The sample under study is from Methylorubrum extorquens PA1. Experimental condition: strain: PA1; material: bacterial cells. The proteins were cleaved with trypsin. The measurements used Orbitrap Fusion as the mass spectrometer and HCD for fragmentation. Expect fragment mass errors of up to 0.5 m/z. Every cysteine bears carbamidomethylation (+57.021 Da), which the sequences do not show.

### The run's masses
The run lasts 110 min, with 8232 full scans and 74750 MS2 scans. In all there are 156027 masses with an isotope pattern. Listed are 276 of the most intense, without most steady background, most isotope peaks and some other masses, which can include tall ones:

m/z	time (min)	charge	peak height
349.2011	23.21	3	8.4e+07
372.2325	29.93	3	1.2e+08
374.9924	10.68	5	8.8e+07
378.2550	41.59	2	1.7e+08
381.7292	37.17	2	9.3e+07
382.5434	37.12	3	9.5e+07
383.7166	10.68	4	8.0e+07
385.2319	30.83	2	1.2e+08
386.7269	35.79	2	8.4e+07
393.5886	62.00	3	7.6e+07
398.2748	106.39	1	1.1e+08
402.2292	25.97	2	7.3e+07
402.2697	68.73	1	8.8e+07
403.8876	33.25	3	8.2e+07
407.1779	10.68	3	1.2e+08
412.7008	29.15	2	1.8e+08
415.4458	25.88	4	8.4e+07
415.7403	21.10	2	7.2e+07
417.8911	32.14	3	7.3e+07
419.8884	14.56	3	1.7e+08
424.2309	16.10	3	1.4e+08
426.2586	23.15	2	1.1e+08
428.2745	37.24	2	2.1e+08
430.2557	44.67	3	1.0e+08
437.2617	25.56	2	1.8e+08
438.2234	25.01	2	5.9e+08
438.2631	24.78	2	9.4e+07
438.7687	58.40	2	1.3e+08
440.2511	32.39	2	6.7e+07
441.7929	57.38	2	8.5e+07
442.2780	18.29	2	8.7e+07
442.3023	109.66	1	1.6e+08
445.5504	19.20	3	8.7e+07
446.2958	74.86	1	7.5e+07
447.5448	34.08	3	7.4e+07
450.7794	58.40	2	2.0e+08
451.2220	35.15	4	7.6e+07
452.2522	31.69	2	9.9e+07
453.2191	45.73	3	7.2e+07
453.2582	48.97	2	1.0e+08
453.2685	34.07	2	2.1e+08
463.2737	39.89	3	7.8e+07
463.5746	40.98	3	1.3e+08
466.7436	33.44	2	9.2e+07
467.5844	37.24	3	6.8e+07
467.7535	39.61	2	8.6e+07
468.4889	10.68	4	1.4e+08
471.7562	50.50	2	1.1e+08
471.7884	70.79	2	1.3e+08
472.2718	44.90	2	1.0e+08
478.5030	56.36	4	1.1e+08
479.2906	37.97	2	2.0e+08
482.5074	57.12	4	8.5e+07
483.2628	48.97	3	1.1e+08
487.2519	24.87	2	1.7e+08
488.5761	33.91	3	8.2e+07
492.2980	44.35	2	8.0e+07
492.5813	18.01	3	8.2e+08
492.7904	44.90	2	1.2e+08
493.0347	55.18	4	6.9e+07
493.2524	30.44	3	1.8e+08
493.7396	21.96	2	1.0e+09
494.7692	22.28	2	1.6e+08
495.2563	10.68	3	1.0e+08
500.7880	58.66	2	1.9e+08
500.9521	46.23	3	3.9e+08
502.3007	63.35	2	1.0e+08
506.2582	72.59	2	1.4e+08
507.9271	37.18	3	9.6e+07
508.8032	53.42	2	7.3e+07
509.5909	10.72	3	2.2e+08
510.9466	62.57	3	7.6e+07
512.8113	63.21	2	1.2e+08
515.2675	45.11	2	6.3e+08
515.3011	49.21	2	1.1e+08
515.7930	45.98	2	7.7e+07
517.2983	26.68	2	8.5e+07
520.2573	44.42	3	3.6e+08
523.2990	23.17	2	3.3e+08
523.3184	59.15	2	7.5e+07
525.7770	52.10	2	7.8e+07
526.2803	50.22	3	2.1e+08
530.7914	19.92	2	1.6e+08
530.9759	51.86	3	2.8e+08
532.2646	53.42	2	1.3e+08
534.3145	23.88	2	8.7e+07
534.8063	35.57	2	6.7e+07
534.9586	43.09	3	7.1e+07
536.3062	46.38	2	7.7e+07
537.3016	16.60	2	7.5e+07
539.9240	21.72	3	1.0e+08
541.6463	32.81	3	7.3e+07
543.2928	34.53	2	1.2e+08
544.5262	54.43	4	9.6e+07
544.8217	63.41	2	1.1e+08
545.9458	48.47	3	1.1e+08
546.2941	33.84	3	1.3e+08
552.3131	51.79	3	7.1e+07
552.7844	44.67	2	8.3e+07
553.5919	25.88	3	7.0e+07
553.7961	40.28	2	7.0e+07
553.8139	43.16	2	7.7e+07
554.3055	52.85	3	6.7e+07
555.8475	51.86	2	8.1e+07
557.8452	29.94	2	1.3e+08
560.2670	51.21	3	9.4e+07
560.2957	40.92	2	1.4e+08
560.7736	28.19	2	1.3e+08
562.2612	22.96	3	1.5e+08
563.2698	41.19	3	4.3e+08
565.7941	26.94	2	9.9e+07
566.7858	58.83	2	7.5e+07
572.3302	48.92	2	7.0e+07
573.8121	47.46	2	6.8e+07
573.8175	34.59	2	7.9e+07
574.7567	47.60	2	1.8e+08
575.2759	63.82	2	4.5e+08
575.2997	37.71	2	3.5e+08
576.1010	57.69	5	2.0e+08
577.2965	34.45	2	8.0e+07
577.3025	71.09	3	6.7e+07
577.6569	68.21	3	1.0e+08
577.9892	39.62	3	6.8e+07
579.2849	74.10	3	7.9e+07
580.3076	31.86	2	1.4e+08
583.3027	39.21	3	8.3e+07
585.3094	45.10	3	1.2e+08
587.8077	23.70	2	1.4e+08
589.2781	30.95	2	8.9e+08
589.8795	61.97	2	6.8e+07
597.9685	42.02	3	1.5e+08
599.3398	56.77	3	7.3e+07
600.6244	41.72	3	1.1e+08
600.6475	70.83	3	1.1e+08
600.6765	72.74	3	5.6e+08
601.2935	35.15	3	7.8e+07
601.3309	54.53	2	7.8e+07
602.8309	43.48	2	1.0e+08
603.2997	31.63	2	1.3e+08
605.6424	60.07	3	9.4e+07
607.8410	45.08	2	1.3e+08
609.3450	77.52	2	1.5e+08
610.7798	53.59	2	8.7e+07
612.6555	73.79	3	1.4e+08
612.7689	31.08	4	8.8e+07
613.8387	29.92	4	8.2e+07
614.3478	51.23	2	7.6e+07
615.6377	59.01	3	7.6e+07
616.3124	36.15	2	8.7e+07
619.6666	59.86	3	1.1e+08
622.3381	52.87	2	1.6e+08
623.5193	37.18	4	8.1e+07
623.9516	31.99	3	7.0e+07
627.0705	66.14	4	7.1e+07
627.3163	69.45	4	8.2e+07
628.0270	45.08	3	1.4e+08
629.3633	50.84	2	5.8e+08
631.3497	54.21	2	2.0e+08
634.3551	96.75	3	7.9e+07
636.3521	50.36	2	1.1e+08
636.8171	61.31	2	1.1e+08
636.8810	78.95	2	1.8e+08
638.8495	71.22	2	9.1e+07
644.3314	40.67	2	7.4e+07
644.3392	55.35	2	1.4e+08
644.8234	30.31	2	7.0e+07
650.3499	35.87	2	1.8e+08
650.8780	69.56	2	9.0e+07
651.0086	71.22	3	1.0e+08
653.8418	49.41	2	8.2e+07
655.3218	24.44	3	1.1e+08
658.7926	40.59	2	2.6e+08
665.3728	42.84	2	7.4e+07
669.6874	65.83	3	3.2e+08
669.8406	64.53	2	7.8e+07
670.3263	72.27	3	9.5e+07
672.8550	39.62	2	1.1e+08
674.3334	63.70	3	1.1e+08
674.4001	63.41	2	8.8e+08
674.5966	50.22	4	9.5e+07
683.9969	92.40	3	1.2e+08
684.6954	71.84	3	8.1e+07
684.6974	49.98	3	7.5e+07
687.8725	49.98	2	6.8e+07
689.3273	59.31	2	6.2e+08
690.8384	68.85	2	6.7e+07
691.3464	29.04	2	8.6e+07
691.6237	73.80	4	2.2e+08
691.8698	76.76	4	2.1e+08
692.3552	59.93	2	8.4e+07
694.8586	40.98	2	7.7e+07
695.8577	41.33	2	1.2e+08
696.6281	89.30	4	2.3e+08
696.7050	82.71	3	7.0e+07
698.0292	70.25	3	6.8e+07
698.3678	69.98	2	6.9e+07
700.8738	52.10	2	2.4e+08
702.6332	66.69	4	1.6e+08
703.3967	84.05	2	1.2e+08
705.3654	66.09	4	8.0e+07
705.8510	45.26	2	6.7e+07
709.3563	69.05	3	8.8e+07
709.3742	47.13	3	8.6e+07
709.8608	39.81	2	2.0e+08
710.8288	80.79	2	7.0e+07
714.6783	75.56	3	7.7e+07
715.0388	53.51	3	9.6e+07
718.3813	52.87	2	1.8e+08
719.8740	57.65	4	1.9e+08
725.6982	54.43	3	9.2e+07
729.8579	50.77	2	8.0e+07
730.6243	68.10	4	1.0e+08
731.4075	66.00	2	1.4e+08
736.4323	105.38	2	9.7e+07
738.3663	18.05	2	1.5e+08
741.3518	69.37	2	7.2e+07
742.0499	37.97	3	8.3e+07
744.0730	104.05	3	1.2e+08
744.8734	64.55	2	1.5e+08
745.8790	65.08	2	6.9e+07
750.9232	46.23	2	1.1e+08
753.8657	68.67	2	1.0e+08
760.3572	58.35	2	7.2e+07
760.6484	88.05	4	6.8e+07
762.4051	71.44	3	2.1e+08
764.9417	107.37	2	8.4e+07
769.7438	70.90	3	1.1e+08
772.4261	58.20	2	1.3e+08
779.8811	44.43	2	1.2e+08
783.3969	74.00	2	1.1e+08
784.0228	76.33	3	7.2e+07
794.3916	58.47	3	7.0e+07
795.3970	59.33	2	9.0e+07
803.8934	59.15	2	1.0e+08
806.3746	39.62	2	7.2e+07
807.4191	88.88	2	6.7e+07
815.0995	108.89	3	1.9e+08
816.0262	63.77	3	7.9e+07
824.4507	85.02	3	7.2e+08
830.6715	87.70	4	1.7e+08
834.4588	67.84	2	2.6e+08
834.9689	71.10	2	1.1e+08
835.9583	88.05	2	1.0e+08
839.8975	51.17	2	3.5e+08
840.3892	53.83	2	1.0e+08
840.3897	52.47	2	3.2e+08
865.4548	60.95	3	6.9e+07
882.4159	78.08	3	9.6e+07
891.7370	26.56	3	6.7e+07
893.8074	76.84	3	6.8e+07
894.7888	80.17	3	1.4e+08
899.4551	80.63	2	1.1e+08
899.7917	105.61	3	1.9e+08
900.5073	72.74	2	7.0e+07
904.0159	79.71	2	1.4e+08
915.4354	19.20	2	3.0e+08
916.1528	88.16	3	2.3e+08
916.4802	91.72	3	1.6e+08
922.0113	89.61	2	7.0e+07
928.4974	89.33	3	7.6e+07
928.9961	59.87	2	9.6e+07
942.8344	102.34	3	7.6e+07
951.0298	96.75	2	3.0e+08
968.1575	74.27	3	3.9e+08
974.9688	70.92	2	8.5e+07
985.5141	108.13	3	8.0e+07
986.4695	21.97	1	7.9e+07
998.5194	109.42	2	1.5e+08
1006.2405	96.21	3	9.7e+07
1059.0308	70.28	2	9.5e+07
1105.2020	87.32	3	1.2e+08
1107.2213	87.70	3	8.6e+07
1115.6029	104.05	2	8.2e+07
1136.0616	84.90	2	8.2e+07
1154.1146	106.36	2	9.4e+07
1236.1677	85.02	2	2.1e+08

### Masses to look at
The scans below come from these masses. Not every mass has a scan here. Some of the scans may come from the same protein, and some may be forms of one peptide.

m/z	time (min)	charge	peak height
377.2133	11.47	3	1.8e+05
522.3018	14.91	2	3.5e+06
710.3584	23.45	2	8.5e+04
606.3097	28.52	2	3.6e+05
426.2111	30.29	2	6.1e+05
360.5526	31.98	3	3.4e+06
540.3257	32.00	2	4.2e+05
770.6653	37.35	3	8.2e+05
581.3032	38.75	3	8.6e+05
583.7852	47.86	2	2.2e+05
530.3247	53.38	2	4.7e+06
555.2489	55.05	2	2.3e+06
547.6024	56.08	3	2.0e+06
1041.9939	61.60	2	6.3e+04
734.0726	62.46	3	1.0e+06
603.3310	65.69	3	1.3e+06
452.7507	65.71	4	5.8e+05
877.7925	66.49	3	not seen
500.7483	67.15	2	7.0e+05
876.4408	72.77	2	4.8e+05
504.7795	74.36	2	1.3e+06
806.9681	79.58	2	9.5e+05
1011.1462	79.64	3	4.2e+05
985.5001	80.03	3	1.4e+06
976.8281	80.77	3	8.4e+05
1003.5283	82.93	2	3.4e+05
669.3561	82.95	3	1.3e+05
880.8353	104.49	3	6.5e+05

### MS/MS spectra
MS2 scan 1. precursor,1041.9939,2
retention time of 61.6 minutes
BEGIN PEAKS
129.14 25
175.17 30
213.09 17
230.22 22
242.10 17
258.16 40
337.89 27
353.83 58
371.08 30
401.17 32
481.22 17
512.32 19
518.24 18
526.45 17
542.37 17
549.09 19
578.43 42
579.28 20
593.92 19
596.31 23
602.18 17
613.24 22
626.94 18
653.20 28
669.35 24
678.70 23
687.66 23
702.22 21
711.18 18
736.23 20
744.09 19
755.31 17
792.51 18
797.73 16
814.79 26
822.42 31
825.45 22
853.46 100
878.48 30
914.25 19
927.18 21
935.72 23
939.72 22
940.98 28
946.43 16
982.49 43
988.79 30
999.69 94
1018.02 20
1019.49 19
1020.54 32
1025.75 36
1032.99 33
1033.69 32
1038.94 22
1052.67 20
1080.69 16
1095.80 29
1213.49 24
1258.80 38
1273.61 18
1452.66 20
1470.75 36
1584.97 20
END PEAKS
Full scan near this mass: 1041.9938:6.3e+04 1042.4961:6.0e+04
Assignment: QELQNPDYIEPSPYAYR
Posterior probability: 0.99
From: Uncharacterized protein (BK022_05105, A0A1S1PA84, Methylorubrum extorquens)
Peaks accounted for: y_1 at 175.17, a_2 at 230.22, b_2 at 258.16, b_3 at 371.08, b_4-18 at 481.22, b_5-17 at 596.31, b_5 at 613.24, y_5 at 669.35, y_11^2 at 687.66, b_7 at 825.45, y_7 at 853.46, y_8 at 982.49, prec-18^2 at 1032.99, b_10-17 at 1213.49, y_10 at 1258.80, y_12-18 at 1452.66, y_12 at 1470.75

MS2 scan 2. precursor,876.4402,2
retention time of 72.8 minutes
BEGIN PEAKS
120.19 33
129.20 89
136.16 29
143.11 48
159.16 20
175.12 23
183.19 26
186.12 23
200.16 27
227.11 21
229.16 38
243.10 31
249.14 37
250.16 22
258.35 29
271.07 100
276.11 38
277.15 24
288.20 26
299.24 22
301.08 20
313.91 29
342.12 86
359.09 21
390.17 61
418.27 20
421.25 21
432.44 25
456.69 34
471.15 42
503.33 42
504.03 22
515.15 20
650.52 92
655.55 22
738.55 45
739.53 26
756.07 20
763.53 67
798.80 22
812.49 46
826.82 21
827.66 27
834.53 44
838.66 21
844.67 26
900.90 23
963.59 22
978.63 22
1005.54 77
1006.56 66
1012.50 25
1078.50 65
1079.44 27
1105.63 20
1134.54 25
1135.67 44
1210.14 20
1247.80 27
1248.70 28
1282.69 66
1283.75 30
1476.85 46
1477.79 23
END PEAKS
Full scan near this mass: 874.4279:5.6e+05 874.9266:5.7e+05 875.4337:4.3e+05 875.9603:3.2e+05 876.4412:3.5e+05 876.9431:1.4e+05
Assignment: AAQAQGFDEALFLNTR
Posterior probability: 0.99
From: a variant or close relative of Probable branched-chain-amino-acid aminotransferase (TK0001_1585, A0A2N9ALF4, Methylorubrum extorquens)
Peaks accounted for: imm(F) at 120.19, b_2 at 143.11, y_1 at 175.12, a_3 at 243.10, b_3 at 271.07, y_2 at 276.11, b_4 at 342.12, y_3 at 390.17, y_4 at 503.33, y_5 at 650.52, y_6 at 763.53, y_7 at 834.53, y_8 at 963.59, y_9 at 1078.50, y_9 iso1 at 1079.44, y_11 at 1282.69, y_11 iso1 at 1283.75, b_14 at 1476.85, b_14 iso1 at 1477.79

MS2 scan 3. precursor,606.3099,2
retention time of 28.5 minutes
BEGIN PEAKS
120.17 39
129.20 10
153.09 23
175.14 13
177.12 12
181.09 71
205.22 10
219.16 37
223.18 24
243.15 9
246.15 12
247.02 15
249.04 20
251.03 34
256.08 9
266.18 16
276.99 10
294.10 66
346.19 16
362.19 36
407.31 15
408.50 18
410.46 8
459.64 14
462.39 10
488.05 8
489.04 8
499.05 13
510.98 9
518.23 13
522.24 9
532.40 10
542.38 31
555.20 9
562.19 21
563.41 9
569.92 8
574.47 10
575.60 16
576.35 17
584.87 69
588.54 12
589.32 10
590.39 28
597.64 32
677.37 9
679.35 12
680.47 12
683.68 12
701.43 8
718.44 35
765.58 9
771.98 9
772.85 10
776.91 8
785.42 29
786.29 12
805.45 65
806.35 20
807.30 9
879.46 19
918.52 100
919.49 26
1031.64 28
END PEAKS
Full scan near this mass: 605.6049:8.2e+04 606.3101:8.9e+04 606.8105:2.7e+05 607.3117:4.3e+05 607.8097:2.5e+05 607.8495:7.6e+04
Assignment: (+43.01)-HILSQGAEGTR
Posterior probability: 0.80
Runners-up: anything else, probability 0.20
From: Glycosyltransferase family 4 protein (KEC54_25900, A0AAX3WGJ3, Methylorubrum extorquens), if the peptide is right
Peaks accounted for: a_1 at 153.09, y_1 at 175.14, b_1 at 181.09, a_2 at 266.18, b_2 at 294.10, b_3 at 407.31, y_4 at 462.39, y_6 at 590.39, prec-18^2 at 597.64, b_6 at 679.35, y_7 at 718.44, y_8 at 805.45, y_8 iso1 at 806.35, b_8 at 879.46, y_9 at 918.52, y_10 at 1031.64

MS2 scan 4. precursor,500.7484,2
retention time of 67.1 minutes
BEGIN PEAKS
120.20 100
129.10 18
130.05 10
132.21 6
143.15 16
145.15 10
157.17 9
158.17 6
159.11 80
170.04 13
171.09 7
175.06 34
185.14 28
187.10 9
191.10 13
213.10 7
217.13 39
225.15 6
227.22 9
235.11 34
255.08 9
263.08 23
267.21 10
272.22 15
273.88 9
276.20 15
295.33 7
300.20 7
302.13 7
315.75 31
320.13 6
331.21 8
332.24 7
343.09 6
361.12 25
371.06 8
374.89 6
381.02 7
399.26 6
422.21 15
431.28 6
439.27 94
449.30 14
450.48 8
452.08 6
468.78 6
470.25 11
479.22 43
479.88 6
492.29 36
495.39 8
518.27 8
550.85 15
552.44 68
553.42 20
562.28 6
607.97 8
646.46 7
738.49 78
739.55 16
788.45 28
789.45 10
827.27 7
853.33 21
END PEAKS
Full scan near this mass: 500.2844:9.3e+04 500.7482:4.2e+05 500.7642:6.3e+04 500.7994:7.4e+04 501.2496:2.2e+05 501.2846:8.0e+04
Assignment: FDWLYTR
Posterior probability: 0.99
From: Glycosyltransferase family 4 protein (KEC54_25900, A0AAX3WGJ3, Methylorubrum extorquens)
Peaks accounted for: y_1-18 at 157.17, imm(W) at 159.11, y_1 at 175.06, a_2 at 235.11, b_2 at 263.08, y_2 at 276.20, y_3-17 at 422.21, b_3-18 at 431.28, y_3 at 439.27, b_3 at 449.30, y_4 at 552.44, y_4 iso1 at 553.42, b_4 at 562.28, y_5 at 738.49, y_5 iso1 at 739.55, y_6 at 853.33

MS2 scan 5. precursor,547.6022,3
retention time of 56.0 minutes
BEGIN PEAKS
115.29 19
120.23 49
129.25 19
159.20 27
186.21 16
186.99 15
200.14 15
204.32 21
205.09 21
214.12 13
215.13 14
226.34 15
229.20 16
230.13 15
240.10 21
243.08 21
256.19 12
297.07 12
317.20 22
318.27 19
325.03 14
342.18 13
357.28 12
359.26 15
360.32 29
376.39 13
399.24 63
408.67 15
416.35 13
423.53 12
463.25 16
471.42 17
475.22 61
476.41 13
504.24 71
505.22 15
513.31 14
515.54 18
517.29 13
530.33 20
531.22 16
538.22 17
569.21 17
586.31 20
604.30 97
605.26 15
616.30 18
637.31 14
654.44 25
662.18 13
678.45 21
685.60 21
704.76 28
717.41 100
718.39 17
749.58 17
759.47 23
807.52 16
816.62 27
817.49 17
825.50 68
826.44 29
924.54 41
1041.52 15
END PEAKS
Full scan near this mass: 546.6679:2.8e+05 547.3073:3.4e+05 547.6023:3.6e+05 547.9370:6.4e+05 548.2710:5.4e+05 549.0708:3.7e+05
Assignment: TGEKDFFVLEDNAR
Posterior probability: 0.99
From: Circularly permuted type 2 ATP-grasp protein (BK022_10335, A0A1S1P613, Methylorubrum extorquens)
Peaks accounted for: imm(F) at 120.23, b_2 at 159.20, y_2-17 at 229.20, y_6^2 at 359.26, y_3 at 360.32, b_4-17 at 399.24, b_4 at 416.35, y_4 at 475.22, y_4 iso1 at 476.41, b_5-18 at 513.31, y_5 at 604.30, y_5 iso1 at 605.26, b_6 at 678.45, y_6 at 717.41, y_6 iso1 at 718.39, b_7-18 at 807.52, y_7 at 816.62, y_7 iso1 at 817.49, b_7 at 825.50, b_7 iso1 at 826.44, b_8 at 924.54

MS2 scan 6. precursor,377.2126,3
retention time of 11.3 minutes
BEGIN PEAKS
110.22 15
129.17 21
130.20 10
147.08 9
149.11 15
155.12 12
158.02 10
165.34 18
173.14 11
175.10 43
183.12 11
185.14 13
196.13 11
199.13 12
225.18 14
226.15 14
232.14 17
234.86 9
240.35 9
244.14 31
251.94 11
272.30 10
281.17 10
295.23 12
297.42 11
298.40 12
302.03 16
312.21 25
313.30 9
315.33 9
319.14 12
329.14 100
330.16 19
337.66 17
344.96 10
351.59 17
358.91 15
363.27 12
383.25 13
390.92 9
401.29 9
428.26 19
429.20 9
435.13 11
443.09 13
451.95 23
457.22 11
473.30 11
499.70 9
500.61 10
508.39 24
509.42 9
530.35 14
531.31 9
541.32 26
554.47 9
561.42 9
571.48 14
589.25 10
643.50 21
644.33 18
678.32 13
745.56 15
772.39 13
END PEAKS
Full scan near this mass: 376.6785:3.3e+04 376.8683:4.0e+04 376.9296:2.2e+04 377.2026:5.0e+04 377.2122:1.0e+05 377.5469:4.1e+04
Assignment: LNHSHLVPGR
Posterior probability: 0.99
From: Fdh4A (fdh4A, A9QH35, Methylorubrum extorquens)
Peaks accounted for: y_1 at 175.10, b_3^2 at 183.12, y_2 at 232.14, b_5^2 at 295.23, y_3 at 329.14, b_6^2 at 351.59, y_7^2 at 383.25, b_7^2 at 401.29, y_4 at 428.26, b_4-17 at 435.13, y_8^2 at 451.95, y_5 at 541.32, b_5 at 589.25, y_6 at 678.32

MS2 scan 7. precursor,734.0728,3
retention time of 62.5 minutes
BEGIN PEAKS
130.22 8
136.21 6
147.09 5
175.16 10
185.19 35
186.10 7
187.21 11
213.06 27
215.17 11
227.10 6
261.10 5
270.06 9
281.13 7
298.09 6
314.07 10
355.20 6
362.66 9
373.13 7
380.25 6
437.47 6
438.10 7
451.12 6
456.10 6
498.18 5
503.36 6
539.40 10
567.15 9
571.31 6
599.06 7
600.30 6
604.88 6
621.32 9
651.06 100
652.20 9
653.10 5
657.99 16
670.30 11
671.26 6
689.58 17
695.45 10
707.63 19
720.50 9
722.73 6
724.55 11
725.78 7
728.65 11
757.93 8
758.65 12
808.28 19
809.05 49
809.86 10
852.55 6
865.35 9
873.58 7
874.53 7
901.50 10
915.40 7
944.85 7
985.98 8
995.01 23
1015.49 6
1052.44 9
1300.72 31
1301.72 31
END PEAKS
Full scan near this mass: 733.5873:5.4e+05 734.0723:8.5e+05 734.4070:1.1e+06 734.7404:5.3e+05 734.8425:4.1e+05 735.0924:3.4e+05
Assignment: VLTGTLTTLPACVQAEKIER
Posterior probability: 0.99
From: Precorrin-4 C(11)-methyltransferase (cobM, A0AAX3WJX2, Methylorubrum extorquens)
Peaks accounted for: y_1 at 175.16, a_2 at 185.19, b_2 at 213.06, b_3 at 314.07, y_6^2 at 373.13, y_7^2 at 437.47, y_14^3 at 539.40, y_9^2 or b_6-18 at 567.15, y_11^2 at 651.06, y_12^2 at 707.63, b_14^2 at 728.65, y_13^2 at 757.93, y_14^2 at 808.28, y_15^2 at 865.35, y_7 at 873.58, y_16^2 at 915.40, y_18^2 at 995.01, y_11 at 1300.72, y_11 iso1 at 1301.72

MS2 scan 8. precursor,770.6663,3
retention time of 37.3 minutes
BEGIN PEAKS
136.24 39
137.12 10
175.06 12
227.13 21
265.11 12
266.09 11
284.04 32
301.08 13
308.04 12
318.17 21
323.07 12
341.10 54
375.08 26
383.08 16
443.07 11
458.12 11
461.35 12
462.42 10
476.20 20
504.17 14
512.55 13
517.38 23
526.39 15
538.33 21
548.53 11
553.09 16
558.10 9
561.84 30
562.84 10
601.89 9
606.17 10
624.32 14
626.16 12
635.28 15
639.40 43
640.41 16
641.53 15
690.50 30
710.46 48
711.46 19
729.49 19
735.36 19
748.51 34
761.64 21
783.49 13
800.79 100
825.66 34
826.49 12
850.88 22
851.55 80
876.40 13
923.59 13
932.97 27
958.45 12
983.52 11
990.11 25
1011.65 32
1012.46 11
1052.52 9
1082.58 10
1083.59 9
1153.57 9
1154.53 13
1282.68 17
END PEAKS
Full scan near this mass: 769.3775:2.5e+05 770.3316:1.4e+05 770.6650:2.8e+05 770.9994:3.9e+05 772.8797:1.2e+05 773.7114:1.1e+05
Assignment: unidentified

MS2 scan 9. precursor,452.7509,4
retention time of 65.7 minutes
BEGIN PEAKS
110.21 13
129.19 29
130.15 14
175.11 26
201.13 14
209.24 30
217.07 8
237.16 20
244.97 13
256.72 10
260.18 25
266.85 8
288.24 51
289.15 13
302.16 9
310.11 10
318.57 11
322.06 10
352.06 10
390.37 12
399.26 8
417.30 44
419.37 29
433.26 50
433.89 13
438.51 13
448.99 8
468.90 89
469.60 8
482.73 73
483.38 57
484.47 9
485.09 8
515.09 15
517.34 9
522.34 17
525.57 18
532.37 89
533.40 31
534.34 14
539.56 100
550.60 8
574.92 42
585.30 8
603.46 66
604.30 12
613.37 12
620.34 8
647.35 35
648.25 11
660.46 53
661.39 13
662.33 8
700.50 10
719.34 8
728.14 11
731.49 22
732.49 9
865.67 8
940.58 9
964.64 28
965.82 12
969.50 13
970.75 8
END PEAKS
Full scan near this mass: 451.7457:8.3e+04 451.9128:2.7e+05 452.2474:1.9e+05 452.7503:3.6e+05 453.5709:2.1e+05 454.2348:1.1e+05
Assignment: HVDLRPFVLAGADEIR
Posterior probability: 0.99
From: Circularly permuted type 2 ATP-grasp protein (BK022_10335, A0A1S1P613, Methylorubrum extorquens)
Peaks accounted for: y_1 at 175.11, a_2 at 209.24, b_2 at 237.16, y_4^2 at 266.85, y_2 at 288.24, y_3 at 417.30, b_7^2 at 433.26, b_8^2 at 482.73, y_4 at 532.37, y_4 iso1 at 533.40, b_9^2 at 539.56, b_10^2 at 574.92, y_5 or b_11^2 at 603.46, y_6 at 660.46, y_6 iso1 at 661.39, b_6-18 at 700.50, y_7 at 731.49, y_7 iso1 at 732.49, b_7 at 865.67, b_8 at 964.64, b_8 iso1 at 965.82

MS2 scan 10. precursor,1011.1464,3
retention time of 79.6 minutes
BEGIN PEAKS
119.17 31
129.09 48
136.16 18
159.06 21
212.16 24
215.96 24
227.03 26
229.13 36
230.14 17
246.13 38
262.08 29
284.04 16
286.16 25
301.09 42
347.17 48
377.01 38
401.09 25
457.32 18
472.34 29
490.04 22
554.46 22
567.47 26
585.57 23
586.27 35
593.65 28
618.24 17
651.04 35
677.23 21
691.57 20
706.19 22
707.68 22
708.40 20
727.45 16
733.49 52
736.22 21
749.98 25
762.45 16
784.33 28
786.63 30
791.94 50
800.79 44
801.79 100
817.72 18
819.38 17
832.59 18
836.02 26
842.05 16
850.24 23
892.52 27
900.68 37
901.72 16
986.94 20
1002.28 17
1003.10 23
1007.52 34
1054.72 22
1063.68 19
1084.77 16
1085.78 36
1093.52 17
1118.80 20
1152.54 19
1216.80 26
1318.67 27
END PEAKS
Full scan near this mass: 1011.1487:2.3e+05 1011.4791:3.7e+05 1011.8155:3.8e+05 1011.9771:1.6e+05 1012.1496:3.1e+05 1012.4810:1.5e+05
Assignment: none found

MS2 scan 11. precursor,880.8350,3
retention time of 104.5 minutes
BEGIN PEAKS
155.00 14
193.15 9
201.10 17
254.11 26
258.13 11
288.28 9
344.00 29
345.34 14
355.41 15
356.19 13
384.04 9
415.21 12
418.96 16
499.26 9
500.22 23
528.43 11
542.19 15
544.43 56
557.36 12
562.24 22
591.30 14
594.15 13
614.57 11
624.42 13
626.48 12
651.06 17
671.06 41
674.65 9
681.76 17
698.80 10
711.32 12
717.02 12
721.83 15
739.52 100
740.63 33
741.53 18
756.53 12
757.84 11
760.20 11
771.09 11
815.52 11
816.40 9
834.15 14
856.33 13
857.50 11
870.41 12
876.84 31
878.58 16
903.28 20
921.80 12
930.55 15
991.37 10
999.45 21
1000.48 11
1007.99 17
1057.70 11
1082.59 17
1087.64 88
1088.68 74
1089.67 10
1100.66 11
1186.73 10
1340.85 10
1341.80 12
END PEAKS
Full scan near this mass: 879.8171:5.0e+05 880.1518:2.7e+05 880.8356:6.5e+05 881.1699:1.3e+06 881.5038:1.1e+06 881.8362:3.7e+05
Assignment: RLDALGIPYTVTPGVPSFAAAAALLR
Posterior probability: 0.99
From: Precorrin-4 C(11)-methyltransferase (cobM, A0AAX3WJX2, Methylorubrum extorquens)
Peaks accounted for: b_3^2 at 193.15, y_3^2 at 201.10, y_2 at 288.28, b_8^2 at 418.96, b_9^2 at 500.22, y_11^2 at 544.43, b_6 at 626.48, b_12^2 at 651.06, y_14^2 at 671.06, y_15^2 at 721.83, b_7 at 739.52, b_7 iso1 at 740.63, y_8 at 756.53, y_16^2 at 771.09, y_18^2 or y_9 at 903.28, b_9 at 999.45, b_9 iso1 at 1000.48, y_20^2 at 1007.99, b_10-18 at 1082.59, y_11 at 1087.64, y_11 iso1 at 1088.68, b_10 at 1100.66, y_12 at 1186.73, y_14 at 1340.85

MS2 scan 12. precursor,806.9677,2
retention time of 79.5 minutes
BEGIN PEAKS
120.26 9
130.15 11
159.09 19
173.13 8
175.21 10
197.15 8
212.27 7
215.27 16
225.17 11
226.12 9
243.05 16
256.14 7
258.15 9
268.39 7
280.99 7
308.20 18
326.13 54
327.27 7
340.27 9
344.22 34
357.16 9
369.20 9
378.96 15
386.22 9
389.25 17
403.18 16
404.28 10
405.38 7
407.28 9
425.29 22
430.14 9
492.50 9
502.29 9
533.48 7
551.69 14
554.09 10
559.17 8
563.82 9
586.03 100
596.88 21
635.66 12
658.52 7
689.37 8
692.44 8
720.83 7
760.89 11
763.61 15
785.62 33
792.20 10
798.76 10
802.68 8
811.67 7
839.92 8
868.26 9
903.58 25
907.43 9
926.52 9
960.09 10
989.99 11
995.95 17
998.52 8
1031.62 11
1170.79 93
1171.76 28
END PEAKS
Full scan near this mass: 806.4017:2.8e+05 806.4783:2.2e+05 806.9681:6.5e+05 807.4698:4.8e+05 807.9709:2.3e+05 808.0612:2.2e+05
Assignment: ELTVPGLTQSVVLTR
Posterior probability: 0.99
From: Precorrin-4 C(11)-methyltransferase (cobM, A0AAX3WJX2, Methylorubrum extorquens)
Peaks accounted for: y_1 at 175.21, a_2 at 215.27, b_2-18 at 225.17, b_2 at 243.05, y_2-18 at 258.15, b_3-18 at 326.13, b_3 at 344.22, y_3 at 389.25, b_4-18 at 425.29, y_11^2 at 586.03, y_12^2 at 635.66, b_7-18 at 692.44, y_7 at 802.68, b_8 at 811.67, y_8 at 903.58, y_11 at 1170.79, y_11 iso1 at 1171.76

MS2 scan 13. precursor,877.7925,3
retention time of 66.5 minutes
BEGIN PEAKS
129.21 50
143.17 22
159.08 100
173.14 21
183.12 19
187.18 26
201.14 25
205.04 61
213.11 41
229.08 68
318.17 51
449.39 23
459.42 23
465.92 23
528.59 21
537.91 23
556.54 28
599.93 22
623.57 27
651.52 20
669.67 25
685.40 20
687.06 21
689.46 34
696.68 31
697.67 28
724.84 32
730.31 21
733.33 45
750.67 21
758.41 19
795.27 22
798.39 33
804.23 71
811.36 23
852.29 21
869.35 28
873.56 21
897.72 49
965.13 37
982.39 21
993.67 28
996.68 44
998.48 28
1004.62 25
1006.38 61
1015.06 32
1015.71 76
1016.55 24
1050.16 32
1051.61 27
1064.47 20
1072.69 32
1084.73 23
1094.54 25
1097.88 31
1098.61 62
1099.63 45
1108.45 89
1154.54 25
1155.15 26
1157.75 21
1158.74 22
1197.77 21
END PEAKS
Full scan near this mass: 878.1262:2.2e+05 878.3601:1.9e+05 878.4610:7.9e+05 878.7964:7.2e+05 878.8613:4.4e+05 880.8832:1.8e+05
Assignment: VALKEGSLVVNSSQGGGTKDTWVLDA
Posterior probability: 0.90
From: Circularly permuted type 2 ATP-grasp protein (BK022_10335, A0A1S1P613, Methylorubrum extorquens)
Peaks accounted for: a_2 at 143.17, imm(W) at 159.08, y_2 at 205.04, y_3 at 318.17, b_9^2 at 449.39, b_7 at 685.40, b_8 at 798.39, b_9 at 897.72, b_10 at 996.68, b_21^2 at 1015.06, b_22^2 at 1108.45, b_23^2 at 1157.75, b_12 at 1197.77

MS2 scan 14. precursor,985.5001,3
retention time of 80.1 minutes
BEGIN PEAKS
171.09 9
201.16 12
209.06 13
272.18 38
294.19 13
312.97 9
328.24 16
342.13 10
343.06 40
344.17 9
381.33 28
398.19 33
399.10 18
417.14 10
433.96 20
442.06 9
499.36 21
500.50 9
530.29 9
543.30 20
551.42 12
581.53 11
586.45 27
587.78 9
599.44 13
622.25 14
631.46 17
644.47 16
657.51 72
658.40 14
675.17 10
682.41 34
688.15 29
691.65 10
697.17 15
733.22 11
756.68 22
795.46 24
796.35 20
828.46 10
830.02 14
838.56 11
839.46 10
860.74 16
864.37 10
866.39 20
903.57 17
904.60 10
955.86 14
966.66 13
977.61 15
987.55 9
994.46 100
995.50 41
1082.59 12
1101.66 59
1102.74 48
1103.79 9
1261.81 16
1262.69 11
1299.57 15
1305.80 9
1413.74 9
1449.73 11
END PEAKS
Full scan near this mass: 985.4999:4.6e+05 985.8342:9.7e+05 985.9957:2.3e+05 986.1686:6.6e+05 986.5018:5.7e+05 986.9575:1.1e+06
Assignment: HAPDNFIAQPTLSLSTCPTFVASGVAPR
Posterior probability: 0.99
From: Circularly permuted type 2 ATP-grasp protein (BK022_10335, A0A1S1P613, Methylorubrum extorquens)
Peaks accounted for: b_2 at 209.06, y_2 at 272.18, y_3 at 343.06, b_7^2 at 398.19, b_8^2 at 433.96, y_5 at 499.36, y_5 iso1 at 500.50, y_11^2 at 551.42, y_6 at 586.45, y_12^2 at 631.46, y_7 at 657.51, y_7 iso1 at 658.40, b_6 at 682.41, b_13^2 at 697.17, y_8 at 756.68, b_7 at 795.46, b_16-18^2 or a_8 at 838.56, b_8 at 866.39, y_9 at 903.57, y_9 iso1 at 904.60, y_10-17 at 987.55, b_9 at 994.46, b_9 iso1 at 995.50, y_11 at 1101.66, y_11 iso1 at 1102.74, y_12 at 1261.81, y_12 iso1 at 1262.69, b_12 at 1305.80, y_14 at 1449.73

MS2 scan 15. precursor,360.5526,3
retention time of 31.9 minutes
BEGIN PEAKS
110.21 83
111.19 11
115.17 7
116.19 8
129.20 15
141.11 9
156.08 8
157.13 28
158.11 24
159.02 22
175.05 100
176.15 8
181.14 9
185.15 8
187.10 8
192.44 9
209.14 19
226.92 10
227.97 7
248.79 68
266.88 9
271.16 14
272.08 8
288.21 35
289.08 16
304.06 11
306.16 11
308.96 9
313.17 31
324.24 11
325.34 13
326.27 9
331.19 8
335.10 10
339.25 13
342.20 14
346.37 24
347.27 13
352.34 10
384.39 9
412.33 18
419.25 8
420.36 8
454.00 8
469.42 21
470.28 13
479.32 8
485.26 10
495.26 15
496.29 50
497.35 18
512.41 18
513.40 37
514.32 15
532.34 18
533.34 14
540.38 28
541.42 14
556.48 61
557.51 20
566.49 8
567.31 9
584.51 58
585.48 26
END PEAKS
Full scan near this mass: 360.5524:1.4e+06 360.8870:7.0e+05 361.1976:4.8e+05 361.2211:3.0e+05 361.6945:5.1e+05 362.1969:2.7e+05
Assignment: RTAAIALAHR
Posterior probability: 0.85
Runners-up: anything else, probability 0.15
From: Integrase family protein (TK0001_3222, A0A2N9AR45, Methylorubrum extorquens)
Peaks accounted for: imm(H) at 110.21, y_1 at 175.05, y_4-17 at 479.32, y_4 at 496.29, y_4 iso1 at 497.35, b_5 at 513.40, b_5 iso1 at 514.32, b_6-18 at 566.49, y_5 at 567.31, b_6 at 584.51, b_6 iso1 at 585.48

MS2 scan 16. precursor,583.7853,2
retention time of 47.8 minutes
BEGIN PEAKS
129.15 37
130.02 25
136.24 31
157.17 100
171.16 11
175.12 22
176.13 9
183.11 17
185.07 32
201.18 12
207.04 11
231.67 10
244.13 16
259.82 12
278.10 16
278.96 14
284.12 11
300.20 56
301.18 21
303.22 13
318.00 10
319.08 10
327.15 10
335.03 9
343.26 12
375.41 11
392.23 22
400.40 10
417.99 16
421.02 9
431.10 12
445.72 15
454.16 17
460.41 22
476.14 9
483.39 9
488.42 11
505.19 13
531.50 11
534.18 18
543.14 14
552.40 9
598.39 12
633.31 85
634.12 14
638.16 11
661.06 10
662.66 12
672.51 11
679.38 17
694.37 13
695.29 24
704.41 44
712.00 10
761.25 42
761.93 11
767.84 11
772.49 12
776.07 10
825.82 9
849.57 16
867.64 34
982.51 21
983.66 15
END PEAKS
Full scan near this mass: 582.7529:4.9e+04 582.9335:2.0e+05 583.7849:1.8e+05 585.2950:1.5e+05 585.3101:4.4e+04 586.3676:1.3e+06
Assignment: AIDYAGALGCR
Posterior probability: 0.99
From: Hydroxypyruvate isomerase (hyi, A0AAX3WCP8, Methylorubrum extorquens)
Peaks accounted for: imm(Y) at 136.24, a_2 or y_1-18 at 157.17, y_1 at 175.12, b_2 at 185.07, b_3 at 300.20, y_3 at 392.23, y_4 at 505.19, y_6 at 633.31, y_6 iso1 at 634.12, y_7 at 704.41, y_8 at 867.64, y_9 at 982.51, y_9 iso1 at 983.66

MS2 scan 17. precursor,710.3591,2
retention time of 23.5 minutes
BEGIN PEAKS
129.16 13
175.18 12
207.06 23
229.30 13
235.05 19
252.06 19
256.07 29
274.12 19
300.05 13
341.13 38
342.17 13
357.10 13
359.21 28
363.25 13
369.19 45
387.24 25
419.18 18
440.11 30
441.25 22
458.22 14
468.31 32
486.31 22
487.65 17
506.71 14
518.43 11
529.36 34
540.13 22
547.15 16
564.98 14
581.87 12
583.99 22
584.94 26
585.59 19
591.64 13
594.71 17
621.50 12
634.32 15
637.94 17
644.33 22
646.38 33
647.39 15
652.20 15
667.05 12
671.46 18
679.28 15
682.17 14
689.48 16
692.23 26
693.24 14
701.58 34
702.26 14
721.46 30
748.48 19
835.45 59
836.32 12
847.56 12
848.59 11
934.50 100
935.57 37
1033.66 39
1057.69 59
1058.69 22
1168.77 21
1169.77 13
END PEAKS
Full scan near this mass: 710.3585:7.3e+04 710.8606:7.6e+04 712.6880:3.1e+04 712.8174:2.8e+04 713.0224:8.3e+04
Assignment: EGSLVVNSSQGGGTK
Posterior probability: 0.99
From: Circularly permuted type 2 ATP-grasp protein (BK022_10335, A0A1S1P613, Methylorubrum extorquens)
Peaks accounted for: y_1-18 at 129.16, b_3-18 at 256.07, b_3 at 274.12, a_4 at 359.21, b_4-18 at 369.19, b_4 at 387.24, y_5 at 419.18, a_5 at 458.22, b_5 at 486.31, y_6-18 at 529.36, y_7 at 634.32, a_7 at 671.46, prec-18^2 at 701.58, y_8 at 721.46, y_9 at 835.45, y_9 iso1 at 836.32, y_10 at 934.50, y_10 iso1 at 935.57, y_11 at 1033.66

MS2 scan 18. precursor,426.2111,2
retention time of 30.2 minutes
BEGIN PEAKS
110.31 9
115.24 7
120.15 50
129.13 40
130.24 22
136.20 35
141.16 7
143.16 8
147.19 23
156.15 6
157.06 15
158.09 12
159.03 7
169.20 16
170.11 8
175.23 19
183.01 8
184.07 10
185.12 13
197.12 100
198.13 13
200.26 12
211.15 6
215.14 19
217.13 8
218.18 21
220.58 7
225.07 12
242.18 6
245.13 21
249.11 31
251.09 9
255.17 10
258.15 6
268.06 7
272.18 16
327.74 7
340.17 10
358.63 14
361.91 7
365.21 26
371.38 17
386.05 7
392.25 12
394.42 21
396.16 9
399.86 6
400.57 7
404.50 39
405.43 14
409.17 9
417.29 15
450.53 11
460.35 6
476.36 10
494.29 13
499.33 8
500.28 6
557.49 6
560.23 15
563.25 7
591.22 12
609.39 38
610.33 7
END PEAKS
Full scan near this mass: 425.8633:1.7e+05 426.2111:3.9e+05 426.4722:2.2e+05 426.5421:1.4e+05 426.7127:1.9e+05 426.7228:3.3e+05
Assignment: EIDEFAK
Posterior probability: 0.95
From: Circularly permuted type 2 ATP-grasp protein (BK022_10335, A0A1S1P613, Methylorubrum extorquens)
Peaks accounted for: imm(F) at 120.15, y_1-18 at 129.13, y_1 at 147.19, a_2 at 215.14, y_2 at 218.18, b_2-18 at 225.07, b_3-18 at 340.17, y_6^2 at 361.91, y_3 at 365.21, prec-18^2 at 417.29, y_4 at 494.29, y_5 at 609.39, y_5 iso1 at 610.33

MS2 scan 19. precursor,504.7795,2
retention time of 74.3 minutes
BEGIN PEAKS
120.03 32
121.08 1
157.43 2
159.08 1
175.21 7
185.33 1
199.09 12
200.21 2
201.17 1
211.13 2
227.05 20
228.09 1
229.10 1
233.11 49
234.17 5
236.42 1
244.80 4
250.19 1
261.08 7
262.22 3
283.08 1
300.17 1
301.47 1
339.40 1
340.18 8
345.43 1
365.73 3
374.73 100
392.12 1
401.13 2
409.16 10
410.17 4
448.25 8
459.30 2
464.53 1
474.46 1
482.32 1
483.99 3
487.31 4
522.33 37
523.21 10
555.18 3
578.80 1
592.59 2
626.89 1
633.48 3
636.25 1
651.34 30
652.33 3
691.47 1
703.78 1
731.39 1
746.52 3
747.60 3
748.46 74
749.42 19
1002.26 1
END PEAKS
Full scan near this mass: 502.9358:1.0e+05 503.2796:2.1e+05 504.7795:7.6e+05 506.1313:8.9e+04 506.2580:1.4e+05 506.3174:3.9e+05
Assignment: LFPELFSR
Posterior probability: 0.99
From: Circularly permuted type 2 ATP-grasp protein (BK022_10335, A0A1S1P613, Methylorubrum extorquens)
Peaks accounted for: imm(F) at 120.03, y_1 at 175.21, a_2 at 233.11, b_2 at 261.08, y_2 at 262.22, b_3-18 at 340.18, y_6-18^2 at 365.73, y_6^2 at 374.73, y_3 at 409.16, y_3 iso1 at 410.17, y_7^2 at 448.25, a_4 at 459.30, b_4 at 487.31, y_4 at 522.33, y_4 iso1 at 523.21, y_5-18 at 633.48, y_5 at 651.34, y_5 iso1 at 652.33, y_6 at 748.46, y_6 iso1 at 749.42

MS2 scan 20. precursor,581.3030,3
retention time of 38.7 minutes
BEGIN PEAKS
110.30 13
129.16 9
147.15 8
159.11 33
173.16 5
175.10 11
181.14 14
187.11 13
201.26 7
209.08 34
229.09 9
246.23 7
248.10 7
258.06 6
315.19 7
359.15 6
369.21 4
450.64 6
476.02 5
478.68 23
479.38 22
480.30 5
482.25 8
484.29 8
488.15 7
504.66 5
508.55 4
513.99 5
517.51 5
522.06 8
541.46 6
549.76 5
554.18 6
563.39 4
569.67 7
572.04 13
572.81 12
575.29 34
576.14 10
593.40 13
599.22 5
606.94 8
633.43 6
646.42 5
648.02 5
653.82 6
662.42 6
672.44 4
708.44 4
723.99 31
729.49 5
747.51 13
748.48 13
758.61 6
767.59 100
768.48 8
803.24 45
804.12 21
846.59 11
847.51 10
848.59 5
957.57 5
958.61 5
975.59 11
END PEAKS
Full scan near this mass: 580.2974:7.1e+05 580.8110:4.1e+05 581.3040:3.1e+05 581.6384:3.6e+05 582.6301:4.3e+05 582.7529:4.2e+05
Assignment: HASPTGIDRVDLAYAR
Posterior probability: 0.98
From: Glycosyltransferase family 4 protein (KEC54_25900, A0AAX3WGJ3, Methylorubrum extorquens)
Peaks accounted for: y_1 at 175.10, a_2 at 181.14, b_2 at 209.08, y_2-17 at 229.09, y_2 at 246.23, y_8^2 at 482.25, y_5 at 593.40, y_6 at 708.44, y_13^2 at 723.99, y_14^2 at 767.59, y_15^2 at 803.24

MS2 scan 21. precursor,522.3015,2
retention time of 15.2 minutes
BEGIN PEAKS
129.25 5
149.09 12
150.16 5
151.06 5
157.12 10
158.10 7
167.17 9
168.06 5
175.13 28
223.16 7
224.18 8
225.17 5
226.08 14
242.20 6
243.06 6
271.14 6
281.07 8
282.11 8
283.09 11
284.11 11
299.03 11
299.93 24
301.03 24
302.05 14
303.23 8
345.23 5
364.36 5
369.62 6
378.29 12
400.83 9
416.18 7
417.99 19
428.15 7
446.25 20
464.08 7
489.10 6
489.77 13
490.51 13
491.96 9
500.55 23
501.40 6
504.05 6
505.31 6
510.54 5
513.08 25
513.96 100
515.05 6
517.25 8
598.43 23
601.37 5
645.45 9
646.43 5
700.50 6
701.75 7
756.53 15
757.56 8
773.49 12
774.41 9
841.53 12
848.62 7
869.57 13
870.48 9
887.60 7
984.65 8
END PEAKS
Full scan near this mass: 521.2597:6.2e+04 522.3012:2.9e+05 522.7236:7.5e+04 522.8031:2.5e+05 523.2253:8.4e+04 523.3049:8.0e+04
Assignment: RLQAETGLR
Posterior probability: 0.99
From: Glycosyltransferase family 4 protein (KEC54_25900, A0AAX3WGJ3, Methylorubrum extorquens)
Peaks accounted for: a_1 at 129.25, y_1-18 at 157.12, y_1 at 175.13, a_2 at 242.20, y_2-17 at 271.14, b_5^2 at 299.93, y_3 at 345.23, y_4 at 446.25, b_5 at 598.43, b_7 at 756.53, a_8 at 841.53, b_8 at 869.57, b_8 iso1 at 870.48, y_8 at 887.60

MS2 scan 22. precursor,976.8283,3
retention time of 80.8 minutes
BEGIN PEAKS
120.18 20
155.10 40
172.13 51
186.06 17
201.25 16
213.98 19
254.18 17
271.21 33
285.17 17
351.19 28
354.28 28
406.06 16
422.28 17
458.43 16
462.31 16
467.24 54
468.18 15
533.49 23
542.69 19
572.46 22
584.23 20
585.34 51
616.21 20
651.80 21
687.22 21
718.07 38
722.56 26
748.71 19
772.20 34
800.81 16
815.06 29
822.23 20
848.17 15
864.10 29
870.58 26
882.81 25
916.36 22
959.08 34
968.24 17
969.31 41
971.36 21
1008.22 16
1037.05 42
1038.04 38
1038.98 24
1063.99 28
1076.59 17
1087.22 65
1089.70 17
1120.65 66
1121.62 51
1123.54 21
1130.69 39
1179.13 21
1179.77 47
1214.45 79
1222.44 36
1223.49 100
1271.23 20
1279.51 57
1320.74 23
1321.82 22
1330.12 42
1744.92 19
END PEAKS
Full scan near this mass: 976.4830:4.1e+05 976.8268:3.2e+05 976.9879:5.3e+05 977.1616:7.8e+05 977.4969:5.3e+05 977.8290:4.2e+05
Assignment: GNVTLSNAVGTGISDDKAVYSYMPEIVK
Posterior probability: 0.90
From: Circularly permuted type 2 ATP-grasp protein (BK022_10335, A0A1S1P613, Methylorubrum extorquens)
Peaks accounted for: b_2-17 at 155.10, b_2 at 172.13, b_3-17 at 254.18, b_3 at 271.21, b_4-18 at 354.28, b_5-18 at 467.24, b_5-18 iso1 at 468.18, b_6 at 572.46, y_5 at 585.34, y_21^3 at 748.71, y_13^2 at 772.20, y_15-18^2 at 864.10, y_19^2 at 1037.05, y_22^2 at 1179.13, y_23^2 at 1222.44, y_24^2 at 1279.51, y_25-18^2 at 1320.74, y_25^2 at 1330.12, y_15 at 1744.92

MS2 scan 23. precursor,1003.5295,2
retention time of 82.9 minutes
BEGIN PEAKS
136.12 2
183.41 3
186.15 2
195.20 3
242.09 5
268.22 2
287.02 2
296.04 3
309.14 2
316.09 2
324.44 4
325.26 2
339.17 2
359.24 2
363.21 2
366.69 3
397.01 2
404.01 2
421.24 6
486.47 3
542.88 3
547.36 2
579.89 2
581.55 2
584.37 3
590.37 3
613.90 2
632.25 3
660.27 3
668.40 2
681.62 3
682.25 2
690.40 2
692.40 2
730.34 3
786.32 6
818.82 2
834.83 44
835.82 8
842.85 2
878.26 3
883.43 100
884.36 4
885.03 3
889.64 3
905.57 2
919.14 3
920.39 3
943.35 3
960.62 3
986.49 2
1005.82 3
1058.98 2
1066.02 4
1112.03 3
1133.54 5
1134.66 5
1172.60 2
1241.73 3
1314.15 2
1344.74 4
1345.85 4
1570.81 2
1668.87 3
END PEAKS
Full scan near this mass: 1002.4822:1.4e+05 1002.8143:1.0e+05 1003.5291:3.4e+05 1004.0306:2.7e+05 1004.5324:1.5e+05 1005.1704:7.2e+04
Assignment: GLAPPPEPNPFLFGSAAPAR
Posterior probability: 0.90
From: Probable branched-chain-amino-acid aminotransferase (TK0001_1585, A0A2N9ALF4, Methylorubrum extorquens)
Peaks accounted for: b_3 at 242.09, b_4 at 339.17, y_16^2 at 834.83, y_17^2 at 883.43, y_9 at 889.64, y_11 at 1133.54, y_11 iso1 at 1134.66, y_13 at 1344.74, y_15 at 1570.81

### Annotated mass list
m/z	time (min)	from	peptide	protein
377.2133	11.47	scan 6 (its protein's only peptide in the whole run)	LNHSHLVPGR	fdh4A (rests on one peptide)
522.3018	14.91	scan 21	RLQAETGLR	Glycosyltransferase family 4 protein (A0AAX3WGJ3)
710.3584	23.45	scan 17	EGSLVVNSSQGGGTK	Circularly permuted type 2 ATP-grasp protein (A0A1S1P613)
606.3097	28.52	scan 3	(+43.01)-HILSQGAEGTR (uncertain)	Glycosyltransferase family 4 protein (A0AAX3WGJ3), if the peptide is right
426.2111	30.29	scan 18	EIDEFAK	Circularly permuted type 2 ATP-grasp protein (A0A1S1P613)
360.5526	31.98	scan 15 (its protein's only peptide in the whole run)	RTAAIALAHR	Integrase family protein (A0A2N9AR45) (rests on one peptide)
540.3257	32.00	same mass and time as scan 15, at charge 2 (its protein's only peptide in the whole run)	RTAAIALAHR	Integrase family protein (A0A2N9AR45) (rests on one peptide)
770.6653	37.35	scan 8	no label	-
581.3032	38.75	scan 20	HASPTGIDRVDLAYAR	Glycosyltransferase family 4 protein (A0AAX3WGJ3)
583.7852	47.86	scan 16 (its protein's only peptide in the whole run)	AIDYAGALGCR	hyi (rests on one peptide)
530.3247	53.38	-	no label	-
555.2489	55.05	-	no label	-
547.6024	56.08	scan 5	TGEKDFFVLEDNAR	Circularly permuted type 2 ATP-grasp protein (A0A1S1P613)
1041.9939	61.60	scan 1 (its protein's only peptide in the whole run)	QELQNPDYIEPSPYAYR	Uncharacterized protein (A0A1S1PA84) (rests on one peptide)
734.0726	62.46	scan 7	VLTGTLTTLPACVQAEKIER	cobM
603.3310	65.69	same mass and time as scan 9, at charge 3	HVDLRPFVLAGADEIR	Circularly permuted type 2 ATP-grasp protein (A0A1S1P613)
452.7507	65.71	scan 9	HVDLRPFVLAGADEIR	Circularly permuted type 2 ATP-grasp protein (A0A1S1P613)
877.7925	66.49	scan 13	VALKEGSLVVNSSQGGGTKDTWVLDA	Circularly permuted type 2 ATP-grasp protein (A0A1S1P613)
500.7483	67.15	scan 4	FDWLYTR	Glycosyltransferase family 4 protein (A0AAX3WGJ3)
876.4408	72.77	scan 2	AAQAQGFDEALFLNTR	a variant or close relative of Probable branched-chain-amino-acid aminotransferase (A0A2N9ALF4)
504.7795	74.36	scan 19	LFPELFSR	Circularly permuted type 2 ATP-grasp protein (A0A1S1P613)
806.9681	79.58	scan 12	ELTVPGLTQSVVLTR	cobM
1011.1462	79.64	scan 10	no label	-
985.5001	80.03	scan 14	HAPDNFIAQPTLSLSTCPTFVASGVAPR	Circularly permuted type 2 ATP-grasp protein (A0A1S1P613)
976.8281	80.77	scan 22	GNVTLSNAVGTGISDDKAVYSYMPEIVK	Circularly permuted type 2 ATP-grasp protein (A0A1S1P613)
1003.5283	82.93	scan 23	GLAPPPEPNPFLFGSAAPAR	Probable branched-chain-amino-acid aminotransferase (A0A2N9ALF4)
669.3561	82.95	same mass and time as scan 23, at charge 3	GLAPPPEPNPFLFGSAAPAR	Probable branched-chain-amino-acid aminotransferase (A0A2N9ALF4)
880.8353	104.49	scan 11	RLDALGIPYTVTPGVPSFAAAAALLR	cobM

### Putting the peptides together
- Scans 2 and 23: 2 peptides of Probable branched-chain-amino-acid aminotransferase (TK0001_1585, A0A2N9ALF4, Methylorubrum extorquens) or of its close relatives.
- Scans 4, 20 and 21: 3 peptides of Glycosyltransferase family 4 protein (KEC54_25900, A0AAX3WGJ3, Methylorubrum extorquens). These scans cover residues 22-37, 119-127 and 157-163 of its 456 residues. Scan 3 may belong here too.
- Scans 5, 9, 13, 14, 17, 18, 19 and 22: 8 peptides of Circularly permuted type 2 ATP-grasp protein (BK022_10335, A0A1S1P613, Methylorubrum extorquens). These scans cover residues 155-168, 186-193, 309-336, 392-398, 402-445 and 454-479 of its 479 residues.
- Scans 7, 11 and 12: 3 peptides of Precorrin-4 C(11)-methyltransferase (cobM, A0AAX3WJX2, Methylorubrum extorquens). These scans cover residues 96-121, 123-137 and 200-219 of its 266 residues.